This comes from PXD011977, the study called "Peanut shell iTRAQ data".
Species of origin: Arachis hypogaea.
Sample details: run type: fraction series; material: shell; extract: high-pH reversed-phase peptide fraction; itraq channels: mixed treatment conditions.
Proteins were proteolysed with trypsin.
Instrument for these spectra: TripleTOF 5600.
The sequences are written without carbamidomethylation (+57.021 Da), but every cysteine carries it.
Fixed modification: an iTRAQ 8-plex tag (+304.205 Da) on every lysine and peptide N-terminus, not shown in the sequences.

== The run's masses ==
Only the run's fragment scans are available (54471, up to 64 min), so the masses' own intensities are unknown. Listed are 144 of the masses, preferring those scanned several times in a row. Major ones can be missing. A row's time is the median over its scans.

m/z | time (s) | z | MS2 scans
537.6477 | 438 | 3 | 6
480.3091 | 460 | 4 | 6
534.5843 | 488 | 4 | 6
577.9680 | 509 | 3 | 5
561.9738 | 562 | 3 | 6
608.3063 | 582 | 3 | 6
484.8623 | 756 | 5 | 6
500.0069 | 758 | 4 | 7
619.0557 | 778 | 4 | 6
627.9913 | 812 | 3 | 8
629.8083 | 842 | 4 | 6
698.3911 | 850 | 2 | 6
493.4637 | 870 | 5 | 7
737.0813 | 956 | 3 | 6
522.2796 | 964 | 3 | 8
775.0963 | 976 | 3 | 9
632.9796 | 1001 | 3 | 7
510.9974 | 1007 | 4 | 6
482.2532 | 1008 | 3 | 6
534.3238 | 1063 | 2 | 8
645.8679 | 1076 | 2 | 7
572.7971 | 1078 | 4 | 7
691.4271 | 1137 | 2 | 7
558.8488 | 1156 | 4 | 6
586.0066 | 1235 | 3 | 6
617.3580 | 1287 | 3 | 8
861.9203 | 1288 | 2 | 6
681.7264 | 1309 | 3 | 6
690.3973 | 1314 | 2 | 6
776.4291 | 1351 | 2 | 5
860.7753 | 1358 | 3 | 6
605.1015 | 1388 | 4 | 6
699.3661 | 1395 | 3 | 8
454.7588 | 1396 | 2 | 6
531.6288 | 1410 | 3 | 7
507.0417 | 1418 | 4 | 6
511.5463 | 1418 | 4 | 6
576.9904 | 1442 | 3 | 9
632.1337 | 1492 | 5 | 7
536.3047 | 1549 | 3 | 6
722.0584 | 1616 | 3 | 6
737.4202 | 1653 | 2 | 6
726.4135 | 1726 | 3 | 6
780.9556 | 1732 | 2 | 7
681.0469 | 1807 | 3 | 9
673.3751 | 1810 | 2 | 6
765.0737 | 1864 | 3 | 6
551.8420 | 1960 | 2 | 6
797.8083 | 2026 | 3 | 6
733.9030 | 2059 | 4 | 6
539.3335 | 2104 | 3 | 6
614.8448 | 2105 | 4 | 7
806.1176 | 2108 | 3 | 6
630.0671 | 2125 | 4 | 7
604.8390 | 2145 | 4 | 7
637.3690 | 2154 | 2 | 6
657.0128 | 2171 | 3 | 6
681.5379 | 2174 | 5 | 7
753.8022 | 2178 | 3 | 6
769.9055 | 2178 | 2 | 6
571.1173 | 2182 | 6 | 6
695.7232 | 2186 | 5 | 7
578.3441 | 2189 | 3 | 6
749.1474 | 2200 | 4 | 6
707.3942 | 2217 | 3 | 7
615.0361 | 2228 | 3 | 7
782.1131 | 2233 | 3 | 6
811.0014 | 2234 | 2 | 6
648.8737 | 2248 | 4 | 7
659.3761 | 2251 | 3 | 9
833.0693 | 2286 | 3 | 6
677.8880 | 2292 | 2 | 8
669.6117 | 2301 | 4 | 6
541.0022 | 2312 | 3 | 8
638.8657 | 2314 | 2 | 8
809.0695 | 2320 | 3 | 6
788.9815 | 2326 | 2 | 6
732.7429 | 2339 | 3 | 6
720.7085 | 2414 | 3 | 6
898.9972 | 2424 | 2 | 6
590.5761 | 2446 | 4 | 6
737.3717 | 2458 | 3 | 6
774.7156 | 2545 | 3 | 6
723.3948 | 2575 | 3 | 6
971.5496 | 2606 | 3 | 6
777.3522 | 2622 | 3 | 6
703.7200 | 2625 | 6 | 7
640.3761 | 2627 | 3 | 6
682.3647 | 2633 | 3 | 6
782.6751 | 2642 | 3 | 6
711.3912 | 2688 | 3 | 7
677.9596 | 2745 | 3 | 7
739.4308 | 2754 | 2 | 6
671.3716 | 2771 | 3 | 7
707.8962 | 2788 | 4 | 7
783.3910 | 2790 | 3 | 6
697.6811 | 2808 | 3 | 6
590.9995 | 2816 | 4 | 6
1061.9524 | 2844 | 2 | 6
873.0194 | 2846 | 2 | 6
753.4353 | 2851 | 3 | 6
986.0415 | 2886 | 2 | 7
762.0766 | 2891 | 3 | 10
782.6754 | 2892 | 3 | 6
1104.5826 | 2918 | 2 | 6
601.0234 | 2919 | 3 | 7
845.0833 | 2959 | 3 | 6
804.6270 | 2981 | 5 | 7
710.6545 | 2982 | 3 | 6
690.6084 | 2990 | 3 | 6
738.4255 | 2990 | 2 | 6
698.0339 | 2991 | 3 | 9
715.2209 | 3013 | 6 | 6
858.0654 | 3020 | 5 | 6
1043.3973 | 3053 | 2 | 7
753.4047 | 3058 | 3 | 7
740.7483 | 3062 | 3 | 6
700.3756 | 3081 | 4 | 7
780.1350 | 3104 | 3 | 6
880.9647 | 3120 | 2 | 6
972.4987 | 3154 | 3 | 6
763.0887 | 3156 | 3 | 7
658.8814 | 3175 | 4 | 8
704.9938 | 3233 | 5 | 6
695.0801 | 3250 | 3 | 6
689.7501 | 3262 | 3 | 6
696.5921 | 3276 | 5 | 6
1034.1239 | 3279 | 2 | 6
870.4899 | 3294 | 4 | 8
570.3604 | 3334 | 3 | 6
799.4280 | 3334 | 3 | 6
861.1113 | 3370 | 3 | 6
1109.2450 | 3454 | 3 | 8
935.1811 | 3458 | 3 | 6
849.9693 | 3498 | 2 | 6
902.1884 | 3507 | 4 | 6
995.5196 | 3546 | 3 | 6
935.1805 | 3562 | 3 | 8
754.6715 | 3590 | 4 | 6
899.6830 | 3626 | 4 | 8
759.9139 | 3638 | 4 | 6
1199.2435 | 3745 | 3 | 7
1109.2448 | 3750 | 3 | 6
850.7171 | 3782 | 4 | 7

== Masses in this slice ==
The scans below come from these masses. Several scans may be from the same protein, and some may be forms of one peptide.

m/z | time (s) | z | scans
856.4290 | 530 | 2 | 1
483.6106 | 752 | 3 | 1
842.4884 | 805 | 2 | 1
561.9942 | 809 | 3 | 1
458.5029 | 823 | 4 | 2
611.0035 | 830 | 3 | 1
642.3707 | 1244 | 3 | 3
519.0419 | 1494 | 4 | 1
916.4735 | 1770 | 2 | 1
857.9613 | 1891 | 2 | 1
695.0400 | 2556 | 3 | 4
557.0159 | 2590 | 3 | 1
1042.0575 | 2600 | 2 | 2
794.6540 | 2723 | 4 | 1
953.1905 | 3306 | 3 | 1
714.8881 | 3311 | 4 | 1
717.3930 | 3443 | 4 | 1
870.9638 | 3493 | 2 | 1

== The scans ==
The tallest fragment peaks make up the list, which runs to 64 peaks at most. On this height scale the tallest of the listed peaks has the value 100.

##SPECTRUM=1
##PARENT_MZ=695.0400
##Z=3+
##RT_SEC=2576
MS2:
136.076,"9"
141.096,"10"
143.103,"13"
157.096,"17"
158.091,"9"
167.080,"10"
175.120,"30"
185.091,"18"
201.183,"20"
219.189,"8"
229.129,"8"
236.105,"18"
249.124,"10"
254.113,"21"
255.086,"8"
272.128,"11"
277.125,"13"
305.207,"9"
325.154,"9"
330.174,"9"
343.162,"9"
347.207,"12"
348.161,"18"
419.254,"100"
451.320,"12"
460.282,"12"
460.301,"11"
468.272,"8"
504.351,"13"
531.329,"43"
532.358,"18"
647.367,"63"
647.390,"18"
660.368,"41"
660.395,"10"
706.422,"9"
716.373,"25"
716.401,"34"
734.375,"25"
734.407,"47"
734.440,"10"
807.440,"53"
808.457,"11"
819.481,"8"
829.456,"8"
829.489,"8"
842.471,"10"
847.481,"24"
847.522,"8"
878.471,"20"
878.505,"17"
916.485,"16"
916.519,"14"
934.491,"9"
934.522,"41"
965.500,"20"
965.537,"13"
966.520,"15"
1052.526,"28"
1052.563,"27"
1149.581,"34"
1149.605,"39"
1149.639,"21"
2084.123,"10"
Fragment matches: 419.254 = b1, 647.367 = b3, 807.440 = y7, 734.407 = b4, 531.329 = y5, 660.368 = y6, 934.522 = b6, 1149.581 = y11, 716.401 = b4-18, 175.120 = y1, 1052.526 = y10, 847.481 = b5, 878.471 = y8, 965.500 = y9, 185.091 = int(SP), 157.096 = int(SP-28), 916.519 = b6-18, 504.351 = a2, 460.282 = y4, 347.207 = y3, 167.080 = int(SP-18), 158.091 = y1-17, 330.174 = y3-17, 343.162 = int(PSSA), 229.129 = y2-17, 829.489 = b5-18
Match: NIDSLSPSSAFEALTAR - 0.99

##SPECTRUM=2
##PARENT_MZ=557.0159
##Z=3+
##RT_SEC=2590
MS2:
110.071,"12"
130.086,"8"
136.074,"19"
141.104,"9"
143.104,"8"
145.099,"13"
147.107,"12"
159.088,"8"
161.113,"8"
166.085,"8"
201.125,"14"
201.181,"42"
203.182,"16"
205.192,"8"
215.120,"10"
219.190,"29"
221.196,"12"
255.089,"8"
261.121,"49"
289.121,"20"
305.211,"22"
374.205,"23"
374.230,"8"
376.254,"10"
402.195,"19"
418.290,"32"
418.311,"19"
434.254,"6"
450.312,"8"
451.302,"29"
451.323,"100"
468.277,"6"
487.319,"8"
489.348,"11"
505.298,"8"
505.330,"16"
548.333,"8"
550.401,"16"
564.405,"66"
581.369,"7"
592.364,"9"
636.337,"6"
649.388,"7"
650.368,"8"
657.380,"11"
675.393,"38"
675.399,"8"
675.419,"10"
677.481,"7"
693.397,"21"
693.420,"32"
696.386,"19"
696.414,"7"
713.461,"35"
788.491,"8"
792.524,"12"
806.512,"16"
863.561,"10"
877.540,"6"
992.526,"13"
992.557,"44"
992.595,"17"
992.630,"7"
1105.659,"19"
Fragment matches: 451.323 = y1, 564.405 = y2, 992.557 = b7, 693.420 = b4, 418.290 = b1, 1105.659 = b8, 505.330 = b2, 806.512 = b5, 792.524 = y4, 863.561 = y5, 592.364 = b3, 788.491 = b5-18, 487.319 = b2-18, 675.399 = b4-18, 677.481 = y3, 877.540 = b6
Match: LSSTIADILK - 0.99

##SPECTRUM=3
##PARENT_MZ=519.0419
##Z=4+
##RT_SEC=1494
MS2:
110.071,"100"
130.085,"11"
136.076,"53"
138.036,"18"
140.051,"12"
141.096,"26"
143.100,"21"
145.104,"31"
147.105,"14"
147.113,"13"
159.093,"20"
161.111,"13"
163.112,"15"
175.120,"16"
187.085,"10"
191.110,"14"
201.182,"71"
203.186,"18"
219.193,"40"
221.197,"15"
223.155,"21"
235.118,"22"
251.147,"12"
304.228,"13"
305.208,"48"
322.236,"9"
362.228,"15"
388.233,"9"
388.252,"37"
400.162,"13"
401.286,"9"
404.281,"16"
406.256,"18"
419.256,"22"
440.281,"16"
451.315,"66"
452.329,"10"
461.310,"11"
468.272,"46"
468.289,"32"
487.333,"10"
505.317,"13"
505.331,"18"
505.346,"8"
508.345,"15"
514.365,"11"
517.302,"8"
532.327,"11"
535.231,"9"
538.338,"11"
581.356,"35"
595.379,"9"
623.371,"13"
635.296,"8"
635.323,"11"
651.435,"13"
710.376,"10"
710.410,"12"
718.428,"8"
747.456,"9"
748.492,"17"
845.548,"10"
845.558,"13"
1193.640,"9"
Fragment matches: 110.071 = Imm-H, 451.315 = y1, 136.076 = Imm-Y, 406.256 = b1, 505.331 = b2, 508.345 = y2, 400.162 = int(DFH), 595.379 = y3
Match: TVLYDFHIANSGK - 0.90

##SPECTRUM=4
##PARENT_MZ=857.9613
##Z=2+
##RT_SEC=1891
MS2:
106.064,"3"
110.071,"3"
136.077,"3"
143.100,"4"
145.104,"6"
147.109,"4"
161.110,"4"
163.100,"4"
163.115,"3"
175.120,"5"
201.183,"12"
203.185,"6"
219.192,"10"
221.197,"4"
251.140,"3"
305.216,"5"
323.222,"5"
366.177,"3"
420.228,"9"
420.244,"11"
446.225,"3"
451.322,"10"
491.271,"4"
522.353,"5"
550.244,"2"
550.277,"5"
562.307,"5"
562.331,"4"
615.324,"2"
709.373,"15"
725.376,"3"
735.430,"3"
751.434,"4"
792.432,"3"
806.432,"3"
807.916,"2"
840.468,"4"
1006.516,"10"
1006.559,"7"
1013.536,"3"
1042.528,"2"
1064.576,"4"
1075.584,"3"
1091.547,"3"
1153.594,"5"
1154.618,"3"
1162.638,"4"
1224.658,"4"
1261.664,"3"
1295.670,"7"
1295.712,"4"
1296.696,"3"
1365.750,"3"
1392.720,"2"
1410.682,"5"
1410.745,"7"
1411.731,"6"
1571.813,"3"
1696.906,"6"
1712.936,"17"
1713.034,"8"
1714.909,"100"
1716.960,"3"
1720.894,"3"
Fragment matches: 1714.909 = precursor, 709.373 = b4, 420.244 = b1, 1006.516 = y9, 1006.559 = b7, 1295.670 = y12, 562.307 = b3, 175.120 = y1, 1153.594 = y10, 1224.658 = y11, 491.271 = b2, 806.432 = b5, 1075.584 = b8-18
Match: DAAFPSISFVNSR - 0.99

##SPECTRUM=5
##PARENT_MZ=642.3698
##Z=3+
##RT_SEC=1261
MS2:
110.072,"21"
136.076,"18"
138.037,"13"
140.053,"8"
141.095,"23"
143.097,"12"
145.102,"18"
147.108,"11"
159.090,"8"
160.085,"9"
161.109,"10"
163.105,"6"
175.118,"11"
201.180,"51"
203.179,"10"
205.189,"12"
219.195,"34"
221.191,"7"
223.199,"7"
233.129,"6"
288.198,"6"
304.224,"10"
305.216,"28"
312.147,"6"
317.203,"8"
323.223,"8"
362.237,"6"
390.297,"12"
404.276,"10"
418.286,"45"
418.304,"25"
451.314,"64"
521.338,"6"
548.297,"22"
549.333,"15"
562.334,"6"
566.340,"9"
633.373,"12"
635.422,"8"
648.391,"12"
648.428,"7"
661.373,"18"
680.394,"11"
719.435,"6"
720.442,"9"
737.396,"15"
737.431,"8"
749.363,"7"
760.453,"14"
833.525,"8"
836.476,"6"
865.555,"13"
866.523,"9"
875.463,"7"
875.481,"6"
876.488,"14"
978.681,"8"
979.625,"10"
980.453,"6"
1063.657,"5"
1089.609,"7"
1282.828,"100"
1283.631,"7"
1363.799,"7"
Fragment matches: 451.314 = y1, 548.297 = b2, 661.373 = b3, 737.396 = y4, 760.453 = b4, 680.394 = y3, 566.340 = y2, 1089.609 = b7, 836.476 = y5, 875.481 = b5
Match: DQIVDLTVGNN[Deamidated]K - 0.98

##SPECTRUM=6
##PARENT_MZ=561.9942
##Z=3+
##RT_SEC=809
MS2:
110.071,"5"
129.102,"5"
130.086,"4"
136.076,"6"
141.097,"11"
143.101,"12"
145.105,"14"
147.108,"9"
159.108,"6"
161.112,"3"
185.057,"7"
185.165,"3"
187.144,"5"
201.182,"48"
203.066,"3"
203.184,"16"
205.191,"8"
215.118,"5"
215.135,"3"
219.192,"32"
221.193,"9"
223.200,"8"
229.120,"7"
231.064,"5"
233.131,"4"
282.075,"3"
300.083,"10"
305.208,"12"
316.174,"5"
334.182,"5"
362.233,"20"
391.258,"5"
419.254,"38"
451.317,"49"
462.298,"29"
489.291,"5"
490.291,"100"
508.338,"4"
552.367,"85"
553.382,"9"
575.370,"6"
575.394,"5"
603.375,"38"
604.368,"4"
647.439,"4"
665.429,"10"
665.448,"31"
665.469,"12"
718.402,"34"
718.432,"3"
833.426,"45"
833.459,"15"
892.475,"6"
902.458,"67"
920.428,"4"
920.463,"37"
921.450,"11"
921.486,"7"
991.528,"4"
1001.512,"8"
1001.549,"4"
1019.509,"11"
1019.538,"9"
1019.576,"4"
Fragment matches: 490.291 = b3, 552.367 = y2, 451.317 = y1, 833.426 = b6, 603.375 = b4, 419.254 = b2, 920.463 = b7, 718.402 = b5, 665.448 = y3, 462.298 = a3, 362.233 = b1, 1001.512 = b8-18, 185.057 = int(DS-18), 391.258 = a2, 647.439 = y3-18, 203.066 = int(DS)
Match: GGAIDDSVITK - 0.99

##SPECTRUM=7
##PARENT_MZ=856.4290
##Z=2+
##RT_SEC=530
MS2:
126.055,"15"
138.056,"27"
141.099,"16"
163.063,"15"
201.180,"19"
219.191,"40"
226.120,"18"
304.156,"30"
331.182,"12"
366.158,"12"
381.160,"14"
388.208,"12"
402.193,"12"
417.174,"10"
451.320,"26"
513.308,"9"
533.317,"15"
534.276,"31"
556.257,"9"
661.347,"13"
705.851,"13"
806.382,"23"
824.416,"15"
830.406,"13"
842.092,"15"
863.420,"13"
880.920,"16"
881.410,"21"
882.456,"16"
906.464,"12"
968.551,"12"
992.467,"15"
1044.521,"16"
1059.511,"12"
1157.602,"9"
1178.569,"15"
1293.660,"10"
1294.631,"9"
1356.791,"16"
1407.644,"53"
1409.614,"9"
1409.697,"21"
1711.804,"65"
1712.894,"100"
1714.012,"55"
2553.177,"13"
Fragment matches: 534.276 = b3, 304.156 = y2, 806.382 = y6, 992.467 = y7, 1178.569 = y9, 906.464 = b6, 1293.660 = b9, 556.257 = y4
Match: GGDVSWHIHDER - 0.99

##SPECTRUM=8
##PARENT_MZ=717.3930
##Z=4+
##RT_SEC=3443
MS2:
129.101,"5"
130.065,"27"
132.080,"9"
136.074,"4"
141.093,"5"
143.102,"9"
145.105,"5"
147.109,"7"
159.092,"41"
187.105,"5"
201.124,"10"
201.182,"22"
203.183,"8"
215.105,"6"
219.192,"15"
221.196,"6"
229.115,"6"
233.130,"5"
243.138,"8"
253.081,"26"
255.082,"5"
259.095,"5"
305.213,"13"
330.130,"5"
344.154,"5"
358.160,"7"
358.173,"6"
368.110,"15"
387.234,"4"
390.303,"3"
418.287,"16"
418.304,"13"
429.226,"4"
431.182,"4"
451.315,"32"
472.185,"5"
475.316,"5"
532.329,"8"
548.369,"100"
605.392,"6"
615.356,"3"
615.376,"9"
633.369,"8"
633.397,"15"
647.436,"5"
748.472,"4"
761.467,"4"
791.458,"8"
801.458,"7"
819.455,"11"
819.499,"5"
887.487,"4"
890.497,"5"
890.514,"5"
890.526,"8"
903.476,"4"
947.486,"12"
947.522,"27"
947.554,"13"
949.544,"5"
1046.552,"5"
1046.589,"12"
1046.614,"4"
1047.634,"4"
Fragment matches: 548.369 = y2, 159.092 = Imm-W, 451.315 = y1, 947.522 = b7, 305.213 = tag ion, 1046.589 = b8, 819.455 = b5, 201.124 = int(TV), 615.376 = b4-18, 801.458 = b5-18, 358.160 = int(LED), 229.115 = int(DL), 890.497 = b6, 647.436 = y3, 475.316 = b2, 330.130 = int(DVD), 390.303 = a1
Match: IGGTWAGVLEDVDLDSWTVPK - 0.99

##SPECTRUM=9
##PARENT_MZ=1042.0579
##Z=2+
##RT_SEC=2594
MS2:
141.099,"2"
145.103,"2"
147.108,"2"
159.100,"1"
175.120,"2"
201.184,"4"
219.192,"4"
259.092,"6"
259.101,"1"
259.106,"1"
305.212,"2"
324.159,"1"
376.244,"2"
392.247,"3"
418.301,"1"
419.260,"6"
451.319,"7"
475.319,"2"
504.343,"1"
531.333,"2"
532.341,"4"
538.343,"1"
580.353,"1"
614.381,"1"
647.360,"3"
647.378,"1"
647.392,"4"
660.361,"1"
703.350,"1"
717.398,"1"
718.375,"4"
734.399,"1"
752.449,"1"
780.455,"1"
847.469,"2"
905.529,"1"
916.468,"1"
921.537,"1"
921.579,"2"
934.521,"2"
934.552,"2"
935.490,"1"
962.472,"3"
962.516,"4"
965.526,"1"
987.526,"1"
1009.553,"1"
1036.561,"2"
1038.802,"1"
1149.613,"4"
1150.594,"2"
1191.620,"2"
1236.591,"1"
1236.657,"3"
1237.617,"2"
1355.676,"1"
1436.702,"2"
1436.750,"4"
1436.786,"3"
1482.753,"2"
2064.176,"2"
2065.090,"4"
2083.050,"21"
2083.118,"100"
Same neutral mass as scan 1, at another charge and at about the same time. Recurring here: that scan's b1, b3, b4, b5, b6, y1, y5 and y6.
Fragment matches: 2083.118 = precursor, 419.260 = b1, 1436.750 = y14, 532.341 = b2, 1149.613 = y11, 647.360 = b3, 847.469 = b5, 934.521 = b6, 531.333 = y5, 175.120 = y1, 305.212 = tag ion, 504.343 = a2, 734.399 = b4, 660.361 = y6
Match: NIDSLSPSSAFEALTAR - 0.90

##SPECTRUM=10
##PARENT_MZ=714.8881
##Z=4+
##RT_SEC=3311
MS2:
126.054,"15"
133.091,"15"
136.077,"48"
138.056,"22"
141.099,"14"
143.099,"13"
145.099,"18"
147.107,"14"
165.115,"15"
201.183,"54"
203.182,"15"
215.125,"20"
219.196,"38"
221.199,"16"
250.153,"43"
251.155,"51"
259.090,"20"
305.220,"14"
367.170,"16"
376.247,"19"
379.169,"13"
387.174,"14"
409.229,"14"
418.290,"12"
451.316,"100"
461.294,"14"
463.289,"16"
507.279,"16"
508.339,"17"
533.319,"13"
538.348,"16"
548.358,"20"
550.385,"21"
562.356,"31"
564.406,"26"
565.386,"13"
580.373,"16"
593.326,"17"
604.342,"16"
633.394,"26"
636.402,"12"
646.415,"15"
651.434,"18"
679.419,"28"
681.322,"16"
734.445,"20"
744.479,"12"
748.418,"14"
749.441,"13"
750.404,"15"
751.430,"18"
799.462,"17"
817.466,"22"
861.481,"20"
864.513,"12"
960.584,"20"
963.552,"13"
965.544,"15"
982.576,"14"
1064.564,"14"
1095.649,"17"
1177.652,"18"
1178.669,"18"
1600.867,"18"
Fragment matches: 451.316 = y1, 136.077 = Imm-Y, 562.356 = b3, 633.394 = b4, 564.406 = y2, 817.466 = b6-18, 734.445 = b5, 1178.669 = b9-18, 1095.649 = b8, 593.326 = y7-18^2, 463.289 = b2, 982.576 = b7
Match: TGVATTFLTLQDTDVFYDLK - 0.90

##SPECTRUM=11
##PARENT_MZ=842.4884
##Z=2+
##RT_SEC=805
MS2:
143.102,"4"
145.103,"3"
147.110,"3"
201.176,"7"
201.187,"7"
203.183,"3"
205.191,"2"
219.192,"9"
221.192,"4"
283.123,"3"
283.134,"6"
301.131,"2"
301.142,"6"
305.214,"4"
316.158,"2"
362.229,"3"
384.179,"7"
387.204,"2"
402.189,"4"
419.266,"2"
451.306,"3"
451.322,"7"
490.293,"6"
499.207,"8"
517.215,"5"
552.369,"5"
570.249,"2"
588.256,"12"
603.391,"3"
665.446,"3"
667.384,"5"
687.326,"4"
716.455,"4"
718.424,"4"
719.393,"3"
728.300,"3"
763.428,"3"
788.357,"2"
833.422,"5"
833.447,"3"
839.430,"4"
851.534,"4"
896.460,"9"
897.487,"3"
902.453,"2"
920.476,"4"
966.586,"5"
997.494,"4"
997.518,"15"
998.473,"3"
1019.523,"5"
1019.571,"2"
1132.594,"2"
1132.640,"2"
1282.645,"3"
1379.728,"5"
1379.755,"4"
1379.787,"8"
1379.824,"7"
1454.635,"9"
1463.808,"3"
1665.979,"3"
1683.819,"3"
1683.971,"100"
The same neutral mass as scan 6, at another charge and at about the same time. Recurring here: that scan's b1, b3, b6, b7, y1, y2 and y3.
Fragment matches: 1683.971 = precursor, 451.322 = y1, 490.293 = b3, 1019.523 = b8, 552.369 = y2, 966.586 = y6, 833.422 = b6, 305.214 = tag ion, 851.534 = y5, 920.476 = b7, 665.446 = y3, 362.229 = b1, 902.453 = b7-18, 1132.594 = b9
Match: GGAIDDSVITK - 0.90

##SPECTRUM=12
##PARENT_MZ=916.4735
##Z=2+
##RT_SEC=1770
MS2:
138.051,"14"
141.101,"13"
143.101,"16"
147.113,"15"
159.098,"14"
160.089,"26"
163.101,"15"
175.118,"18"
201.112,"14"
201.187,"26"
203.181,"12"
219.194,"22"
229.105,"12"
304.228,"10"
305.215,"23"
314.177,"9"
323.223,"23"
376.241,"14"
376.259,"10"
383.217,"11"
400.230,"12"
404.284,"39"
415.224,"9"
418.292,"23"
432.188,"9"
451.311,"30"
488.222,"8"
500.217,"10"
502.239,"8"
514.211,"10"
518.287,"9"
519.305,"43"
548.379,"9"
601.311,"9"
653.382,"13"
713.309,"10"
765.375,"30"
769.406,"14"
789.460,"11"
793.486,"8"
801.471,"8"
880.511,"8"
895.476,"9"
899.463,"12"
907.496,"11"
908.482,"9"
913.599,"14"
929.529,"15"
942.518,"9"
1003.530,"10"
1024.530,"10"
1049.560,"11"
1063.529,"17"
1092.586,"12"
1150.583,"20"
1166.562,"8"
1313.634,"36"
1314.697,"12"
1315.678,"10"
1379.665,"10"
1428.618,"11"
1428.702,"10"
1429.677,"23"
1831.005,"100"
Fragment matches: 519.305 = b2, 404.284 = b1, 1313.634 = y11, 305.215 = tag ion, 1150.583 = y10, 175.118 = y1, 1063.529 = y9, 769.406 = b4, 400.230 = y3
Match: VDYSGFMTINPQR - 0.99

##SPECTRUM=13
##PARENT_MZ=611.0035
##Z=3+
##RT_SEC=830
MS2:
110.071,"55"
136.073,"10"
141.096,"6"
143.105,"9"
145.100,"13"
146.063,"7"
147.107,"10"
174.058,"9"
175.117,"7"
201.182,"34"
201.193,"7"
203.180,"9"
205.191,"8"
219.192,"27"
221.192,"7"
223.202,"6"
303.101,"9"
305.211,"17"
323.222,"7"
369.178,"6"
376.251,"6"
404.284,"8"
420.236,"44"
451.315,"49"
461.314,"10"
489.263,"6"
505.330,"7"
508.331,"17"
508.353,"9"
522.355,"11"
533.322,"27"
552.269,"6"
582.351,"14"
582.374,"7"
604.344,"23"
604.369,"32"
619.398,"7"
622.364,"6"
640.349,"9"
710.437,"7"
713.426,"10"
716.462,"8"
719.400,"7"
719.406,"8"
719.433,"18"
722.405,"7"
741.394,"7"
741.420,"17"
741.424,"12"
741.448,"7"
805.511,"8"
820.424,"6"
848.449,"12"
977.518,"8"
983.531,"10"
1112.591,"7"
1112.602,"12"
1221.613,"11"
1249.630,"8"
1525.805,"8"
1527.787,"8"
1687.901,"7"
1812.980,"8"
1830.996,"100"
Fragment matches: 1830.996 = precursor, 110.071 = Imm-H, 451.315 = y1, 420.236 = b1, 604.369 = b3, 533.322 = b2, 741.420 = b4, 305.211 = tag ion, 582.351 = y2, 848.449 = y4, 983.531 = b6, 719.406 = y3, 1249.630 = b8, 977.518 = y5, 505.330 = a2, 1112.591 = b7, 489.263 = y5^2
Match: DLAHIEEHMK - 0.99

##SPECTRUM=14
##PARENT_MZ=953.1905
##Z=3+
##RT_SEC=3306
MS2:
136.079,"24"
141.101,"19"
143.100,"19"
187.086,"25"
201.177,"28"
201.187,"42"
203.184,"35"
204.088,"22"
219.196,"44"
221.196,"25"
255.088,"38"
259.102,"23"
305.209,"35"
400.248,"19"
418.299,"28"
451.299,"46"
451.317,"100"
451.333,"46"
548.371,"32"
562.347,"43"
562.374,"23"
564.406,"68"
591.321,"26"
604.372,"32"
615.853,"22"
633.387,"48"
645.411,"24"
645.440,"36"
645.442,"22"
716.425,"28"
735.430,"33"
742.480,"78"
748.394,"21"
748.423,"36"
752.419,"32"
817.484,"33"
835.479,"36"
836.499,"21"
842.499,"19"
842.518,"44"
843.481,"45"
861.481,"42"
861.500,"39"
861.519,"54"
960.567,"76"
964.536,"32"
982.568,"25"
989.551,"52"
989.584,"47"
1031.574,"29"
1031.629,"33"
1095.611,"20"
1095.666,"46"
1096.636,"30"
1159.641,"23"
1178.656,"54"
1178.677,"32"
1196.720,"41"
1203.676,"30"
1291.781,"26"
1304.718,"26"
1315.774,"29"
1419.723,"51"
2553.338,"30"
Fragment matches: 451.317 = y1, 564.406 = y2, 989.551 = y5, 1419.723 = y9, 633.387 = b4, 562.347 = b3, 835.479 = b6, 817.484 = b6-18, 964.536 = b7-18, 1178.677 = b9-18, 1203.676 = y7, 716.425 = b5-18, 1304.718 = y8, 1291.781 = b10-18, 982.568 = b7, 842.499 = y4
Match: TGVATTFLTLQDTDVFYDLK isolated at M+1 - 0.98

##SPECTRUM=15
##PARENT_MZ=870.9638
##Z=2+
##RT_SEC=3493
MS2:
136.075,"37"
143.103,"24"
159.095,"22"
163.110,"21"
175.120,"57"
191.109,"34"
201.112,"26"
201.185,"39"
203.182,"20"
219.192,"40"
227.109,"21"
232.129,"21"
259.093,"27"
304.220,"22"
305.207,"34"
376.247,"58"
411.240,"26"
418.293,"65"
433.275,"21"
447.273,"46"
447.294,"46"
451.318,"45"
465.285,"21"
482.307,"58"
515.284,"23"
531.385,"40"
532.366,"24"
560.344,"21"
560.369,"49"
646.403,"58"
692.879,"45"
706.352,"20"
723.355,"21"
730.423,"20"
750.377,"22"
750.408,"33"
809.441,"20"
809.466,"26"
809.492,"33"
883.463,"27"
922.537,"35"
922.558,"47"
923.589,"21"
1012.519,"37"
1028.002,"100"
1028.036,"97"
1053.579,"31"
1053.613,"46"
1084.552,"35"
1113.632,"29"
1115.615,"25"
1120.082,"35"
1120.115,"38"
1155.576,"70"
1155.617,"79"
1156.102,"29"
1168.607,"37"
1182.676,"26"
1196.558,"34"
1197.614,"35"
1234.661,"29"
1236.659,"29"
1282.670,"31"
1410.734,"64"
Fragment matches: 418.293 = b1, 1410.734 = b9, 646.403 = b3, 922.558 = b5, 531.385 = b2, 136.075 = Imm-Y, 1168.607 = b7, 1282.670 = b8, 1053.579 = b6, 809.466 = b4, 232.129 = y2
Match: LIDYLMDNQVNV - 0.99

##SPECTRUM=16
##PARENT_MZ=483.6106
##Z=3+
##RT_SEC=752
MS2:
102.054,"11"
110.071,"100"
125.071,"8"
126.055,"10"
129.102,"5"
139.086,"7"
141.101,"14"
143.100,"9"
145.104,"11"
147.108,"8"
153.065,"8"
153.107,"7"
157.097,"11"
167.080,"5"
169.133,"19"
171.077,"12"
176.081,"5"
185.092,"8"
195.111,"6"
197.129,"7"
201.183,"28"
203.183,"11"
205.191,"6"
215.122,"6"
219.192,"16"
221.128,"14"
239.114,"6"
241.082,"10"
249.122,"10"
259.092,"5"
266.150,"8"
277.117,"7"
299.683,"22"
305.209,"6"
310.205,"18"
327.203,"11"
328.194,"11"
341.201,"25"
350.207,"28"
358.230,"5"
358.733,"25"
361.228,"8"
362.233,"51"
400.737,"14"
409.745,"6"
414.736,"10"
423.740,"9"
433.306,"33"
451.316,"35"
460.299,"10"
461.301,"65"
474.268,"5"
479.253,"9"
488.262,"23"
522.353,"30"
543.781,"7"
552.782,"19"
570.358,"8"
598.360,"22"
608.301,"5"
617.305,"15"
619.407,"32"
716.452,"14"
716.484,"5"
Fragment matches: 362.233 = b1, 451.316 = y1, 350.207 = y3^2, 341.201 = y3-18^2, 299.683 = y2^2, 598.360 = y2
Match: GRGSSTM[Oxidation]K isolated at M+1 - 0.90

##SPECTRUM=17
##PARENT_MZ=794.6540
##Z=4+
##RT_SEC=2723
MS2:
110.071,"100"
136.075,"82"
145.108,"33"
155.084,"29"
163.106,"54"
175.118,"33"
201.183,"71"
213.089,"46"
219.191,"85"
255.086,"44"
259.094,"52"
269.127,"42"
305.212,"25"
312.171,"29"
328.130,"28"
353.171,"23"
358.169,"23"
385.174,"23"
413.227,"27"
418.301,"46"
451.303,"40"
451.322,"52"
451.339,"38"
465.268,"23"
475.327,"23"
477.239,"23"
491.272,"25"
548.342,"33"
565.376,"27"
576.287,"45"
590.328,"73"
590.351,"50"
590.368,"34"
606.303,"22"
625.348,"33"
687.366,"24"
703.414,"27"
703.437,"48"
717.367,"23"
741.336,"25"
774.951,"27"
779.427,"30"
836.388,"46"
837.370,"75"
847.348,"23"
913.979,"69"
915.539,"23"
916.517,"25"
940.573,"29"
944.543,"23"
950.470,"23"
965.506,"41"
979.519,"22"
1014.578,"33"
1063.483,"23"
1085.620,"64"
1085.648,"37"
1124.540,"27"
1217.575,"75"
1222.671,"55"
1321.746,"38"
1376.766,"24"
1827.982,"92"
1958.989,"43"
Fragment matches: 110.071 = Imm-H, 136.075 = Imm-Y, 1217.575 = y10, 913.979 = b14^2, 1085.620 = b8, 1222.671 = b9, 590.351 = b3, 703.437 = b4, 836.388 = y6, 576.287 = y4, 269.127 = int(PGN), 1321.746 = b10, 175.118 = y1, 1014.578 = b7, 774.951 = b12^2, 413.227 = y3, 305.212 = tag ion, 1063.483 = y8, 475.327 = b2, 979.519 = b15^2
Match: GIDIPDVAHVINYDMPGNIEMYTHR isolated at M+1 - 0.98

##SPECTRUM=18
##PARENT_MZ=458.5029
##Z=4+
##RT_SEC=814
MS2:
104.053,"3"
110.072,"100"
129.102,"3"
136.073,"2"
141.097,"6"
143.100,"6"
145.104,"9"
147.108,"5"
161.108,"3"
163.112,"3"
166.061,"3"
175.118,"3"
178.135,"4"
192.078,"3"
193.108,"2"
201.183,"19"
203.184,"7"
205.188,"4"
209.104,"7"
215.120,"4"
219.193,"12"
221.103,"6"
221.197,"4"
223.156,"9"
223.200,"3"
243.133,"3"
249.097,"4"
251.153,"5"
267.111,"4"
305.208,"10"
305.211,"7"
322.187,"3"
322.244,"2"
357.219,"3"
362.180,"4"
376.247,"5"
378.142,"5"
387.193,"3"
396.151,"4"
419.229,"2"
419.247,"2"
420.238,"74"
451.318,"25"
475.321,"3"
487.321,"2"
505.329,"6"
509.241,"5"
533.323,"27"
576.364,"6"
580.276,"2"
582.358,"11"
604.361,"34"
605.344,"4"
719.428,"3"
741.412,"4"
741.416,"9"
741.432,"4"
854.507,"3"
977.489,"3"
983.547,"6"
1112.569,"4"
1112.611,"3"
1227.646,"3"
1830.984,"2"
The same neutral mass as scan 13, at another charge and at about the same time. The peaks in common include that scan's b1, b2, b3, b4, b6, y1 and y2.
Fragment matches: 110.072 = Imm-H, 420.238 = b1, 604.361 = b3, 533.323 = b2, 451.318 = y1, 582.358 = y2, 741.416 = b4, 223.156 = int(HI-28), 209.104 = int(AH), 305.211 = tag ion, 576.364 = a3, 983.547 = b6, 505.329 = a2, 378.142 = int(EEH-18), 251.153 = int(HI), 396.151 = int(EEH), 243.133 = int(IE), 322.187 = int(LAH), 104.053 = Imm-M, 854.507 = b5, 1227.646 = y7, 719.428 = y3, 977.489 = y5
Match: DLAHIEEHMK - 0.99

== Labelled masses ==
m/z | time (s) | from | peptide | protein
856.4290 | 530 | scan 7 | GGDVSWHIHDER | Aminomethyltransferase (A0A445DJP1)
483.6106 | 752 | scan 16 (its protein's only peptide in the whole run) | GRGSSTM[Oxidation]K isolated at M+1 | Double-strand break repair protein (A0A445BZ25) (rests on one peptide)
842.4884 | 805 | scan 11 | GGAIDDSVITK | Aminomethyltransferase (A0A445DJP1)
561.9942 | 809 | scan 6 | GGAIDDSVITK | Aminomethyltransferase (A0A445DJP1)
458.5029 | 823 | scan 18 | DLAHIEEHMK | Aminomethyltransferase (A0A445DJP1)
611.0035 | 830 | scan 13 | DLAHIEEHMK | Aminomethyltransferase (A0A445DJP1)
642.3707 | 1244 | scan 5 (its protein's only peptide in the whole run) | DQIVDLTVGNN[Deamidated]K | KRT9 of Homo sapiens (or a close relative), a contaminant (rests on one peptide)
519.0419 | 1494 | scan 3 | TVLYDFHIANSGK | Aminomethyltransferase (A0A445DJP1)
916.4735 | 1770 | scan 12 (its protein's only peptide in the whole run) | VDYSGFMTINPQR | Double-strand break repair protein (A0A445BZ25) (rests on one peptide)
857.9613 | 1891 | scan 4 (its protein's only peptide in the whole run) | DAAFPSISFVNSR | DUF5110 domain-containing protein (A0A444WVB5) (rests on one peptide)
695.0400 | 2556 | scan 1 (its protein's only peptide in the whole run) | NIDSLSPSSAFEALTAR | NAD(+) diphosphatase (A0A444WXE9) (rests on one peptide)
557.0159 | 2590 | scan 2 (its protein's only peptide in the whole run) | LSSTIADILK | L-dopachrome isomerase (A0A445EP30) (rests on one peptide)
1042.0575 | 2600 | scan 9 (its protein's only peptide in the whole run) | NIDSLSPSSAFEALTAR | NAD(+) diphosphatase (A0A444WXE9) (rests on one peptide)
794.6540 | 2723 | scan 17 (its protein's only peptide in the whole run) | GIDIPDVAHVINYDMPGNIEMYTHR isolated at M+1 | DEAD-box ATP-dependent RNA helicase 21 (A0A445AYA8) (rests on one peptide)
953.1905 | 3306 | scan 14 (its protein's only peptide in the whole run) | TGVATTFLTLQDTDVFYDLK isolated at M+1 | DEAD-box ATP-dependent RNA helicase 21 (A0A445AYA8) (rests on one peptide)
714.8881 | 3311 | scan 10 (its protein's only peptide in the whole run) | TGVATTFLTLQDTDVFYDLK | DEAD-box ATP-dependent RNA helicase 21 (A0A445AYA8) (rests on one peptide)
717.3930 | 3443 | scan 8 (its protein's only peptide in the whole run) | IGGTWAGVLEDVDLDSWTVPK | NEDD8 ultimate buster (A0A445DUG2) (rests on one peptide)
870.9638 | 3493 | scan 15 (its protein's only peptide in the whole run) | LIDYLMDNQVNV | Glycosyltransferase (A0A445C2J7) (rests on one peptide)

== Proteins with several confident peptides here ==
- Scans 3, 6, 7, 11, 13 and 18: 4 peptides of Aminomethyltransferase (Ahy_A04g021200, A0A445DJP1). These scans cover residues 38-50, 126-136, 154-163 and 169-180 of its 407 residues.
- Scans 10, 14 and 17: 2 peptides of DEAD-box ATP-dependent RNA helicase 21 (Ahy_B01g056206, A0A445AYA8). These scans cover residues 709-733 and 743-762 of its 803 residues.
- Scans 12 and 16: 2 peptides of Double-strand break repair protein (Ahy_A08g040181, A0A445BZ25). These scans cover residues 369-381 and 581-588 of its 703 residues.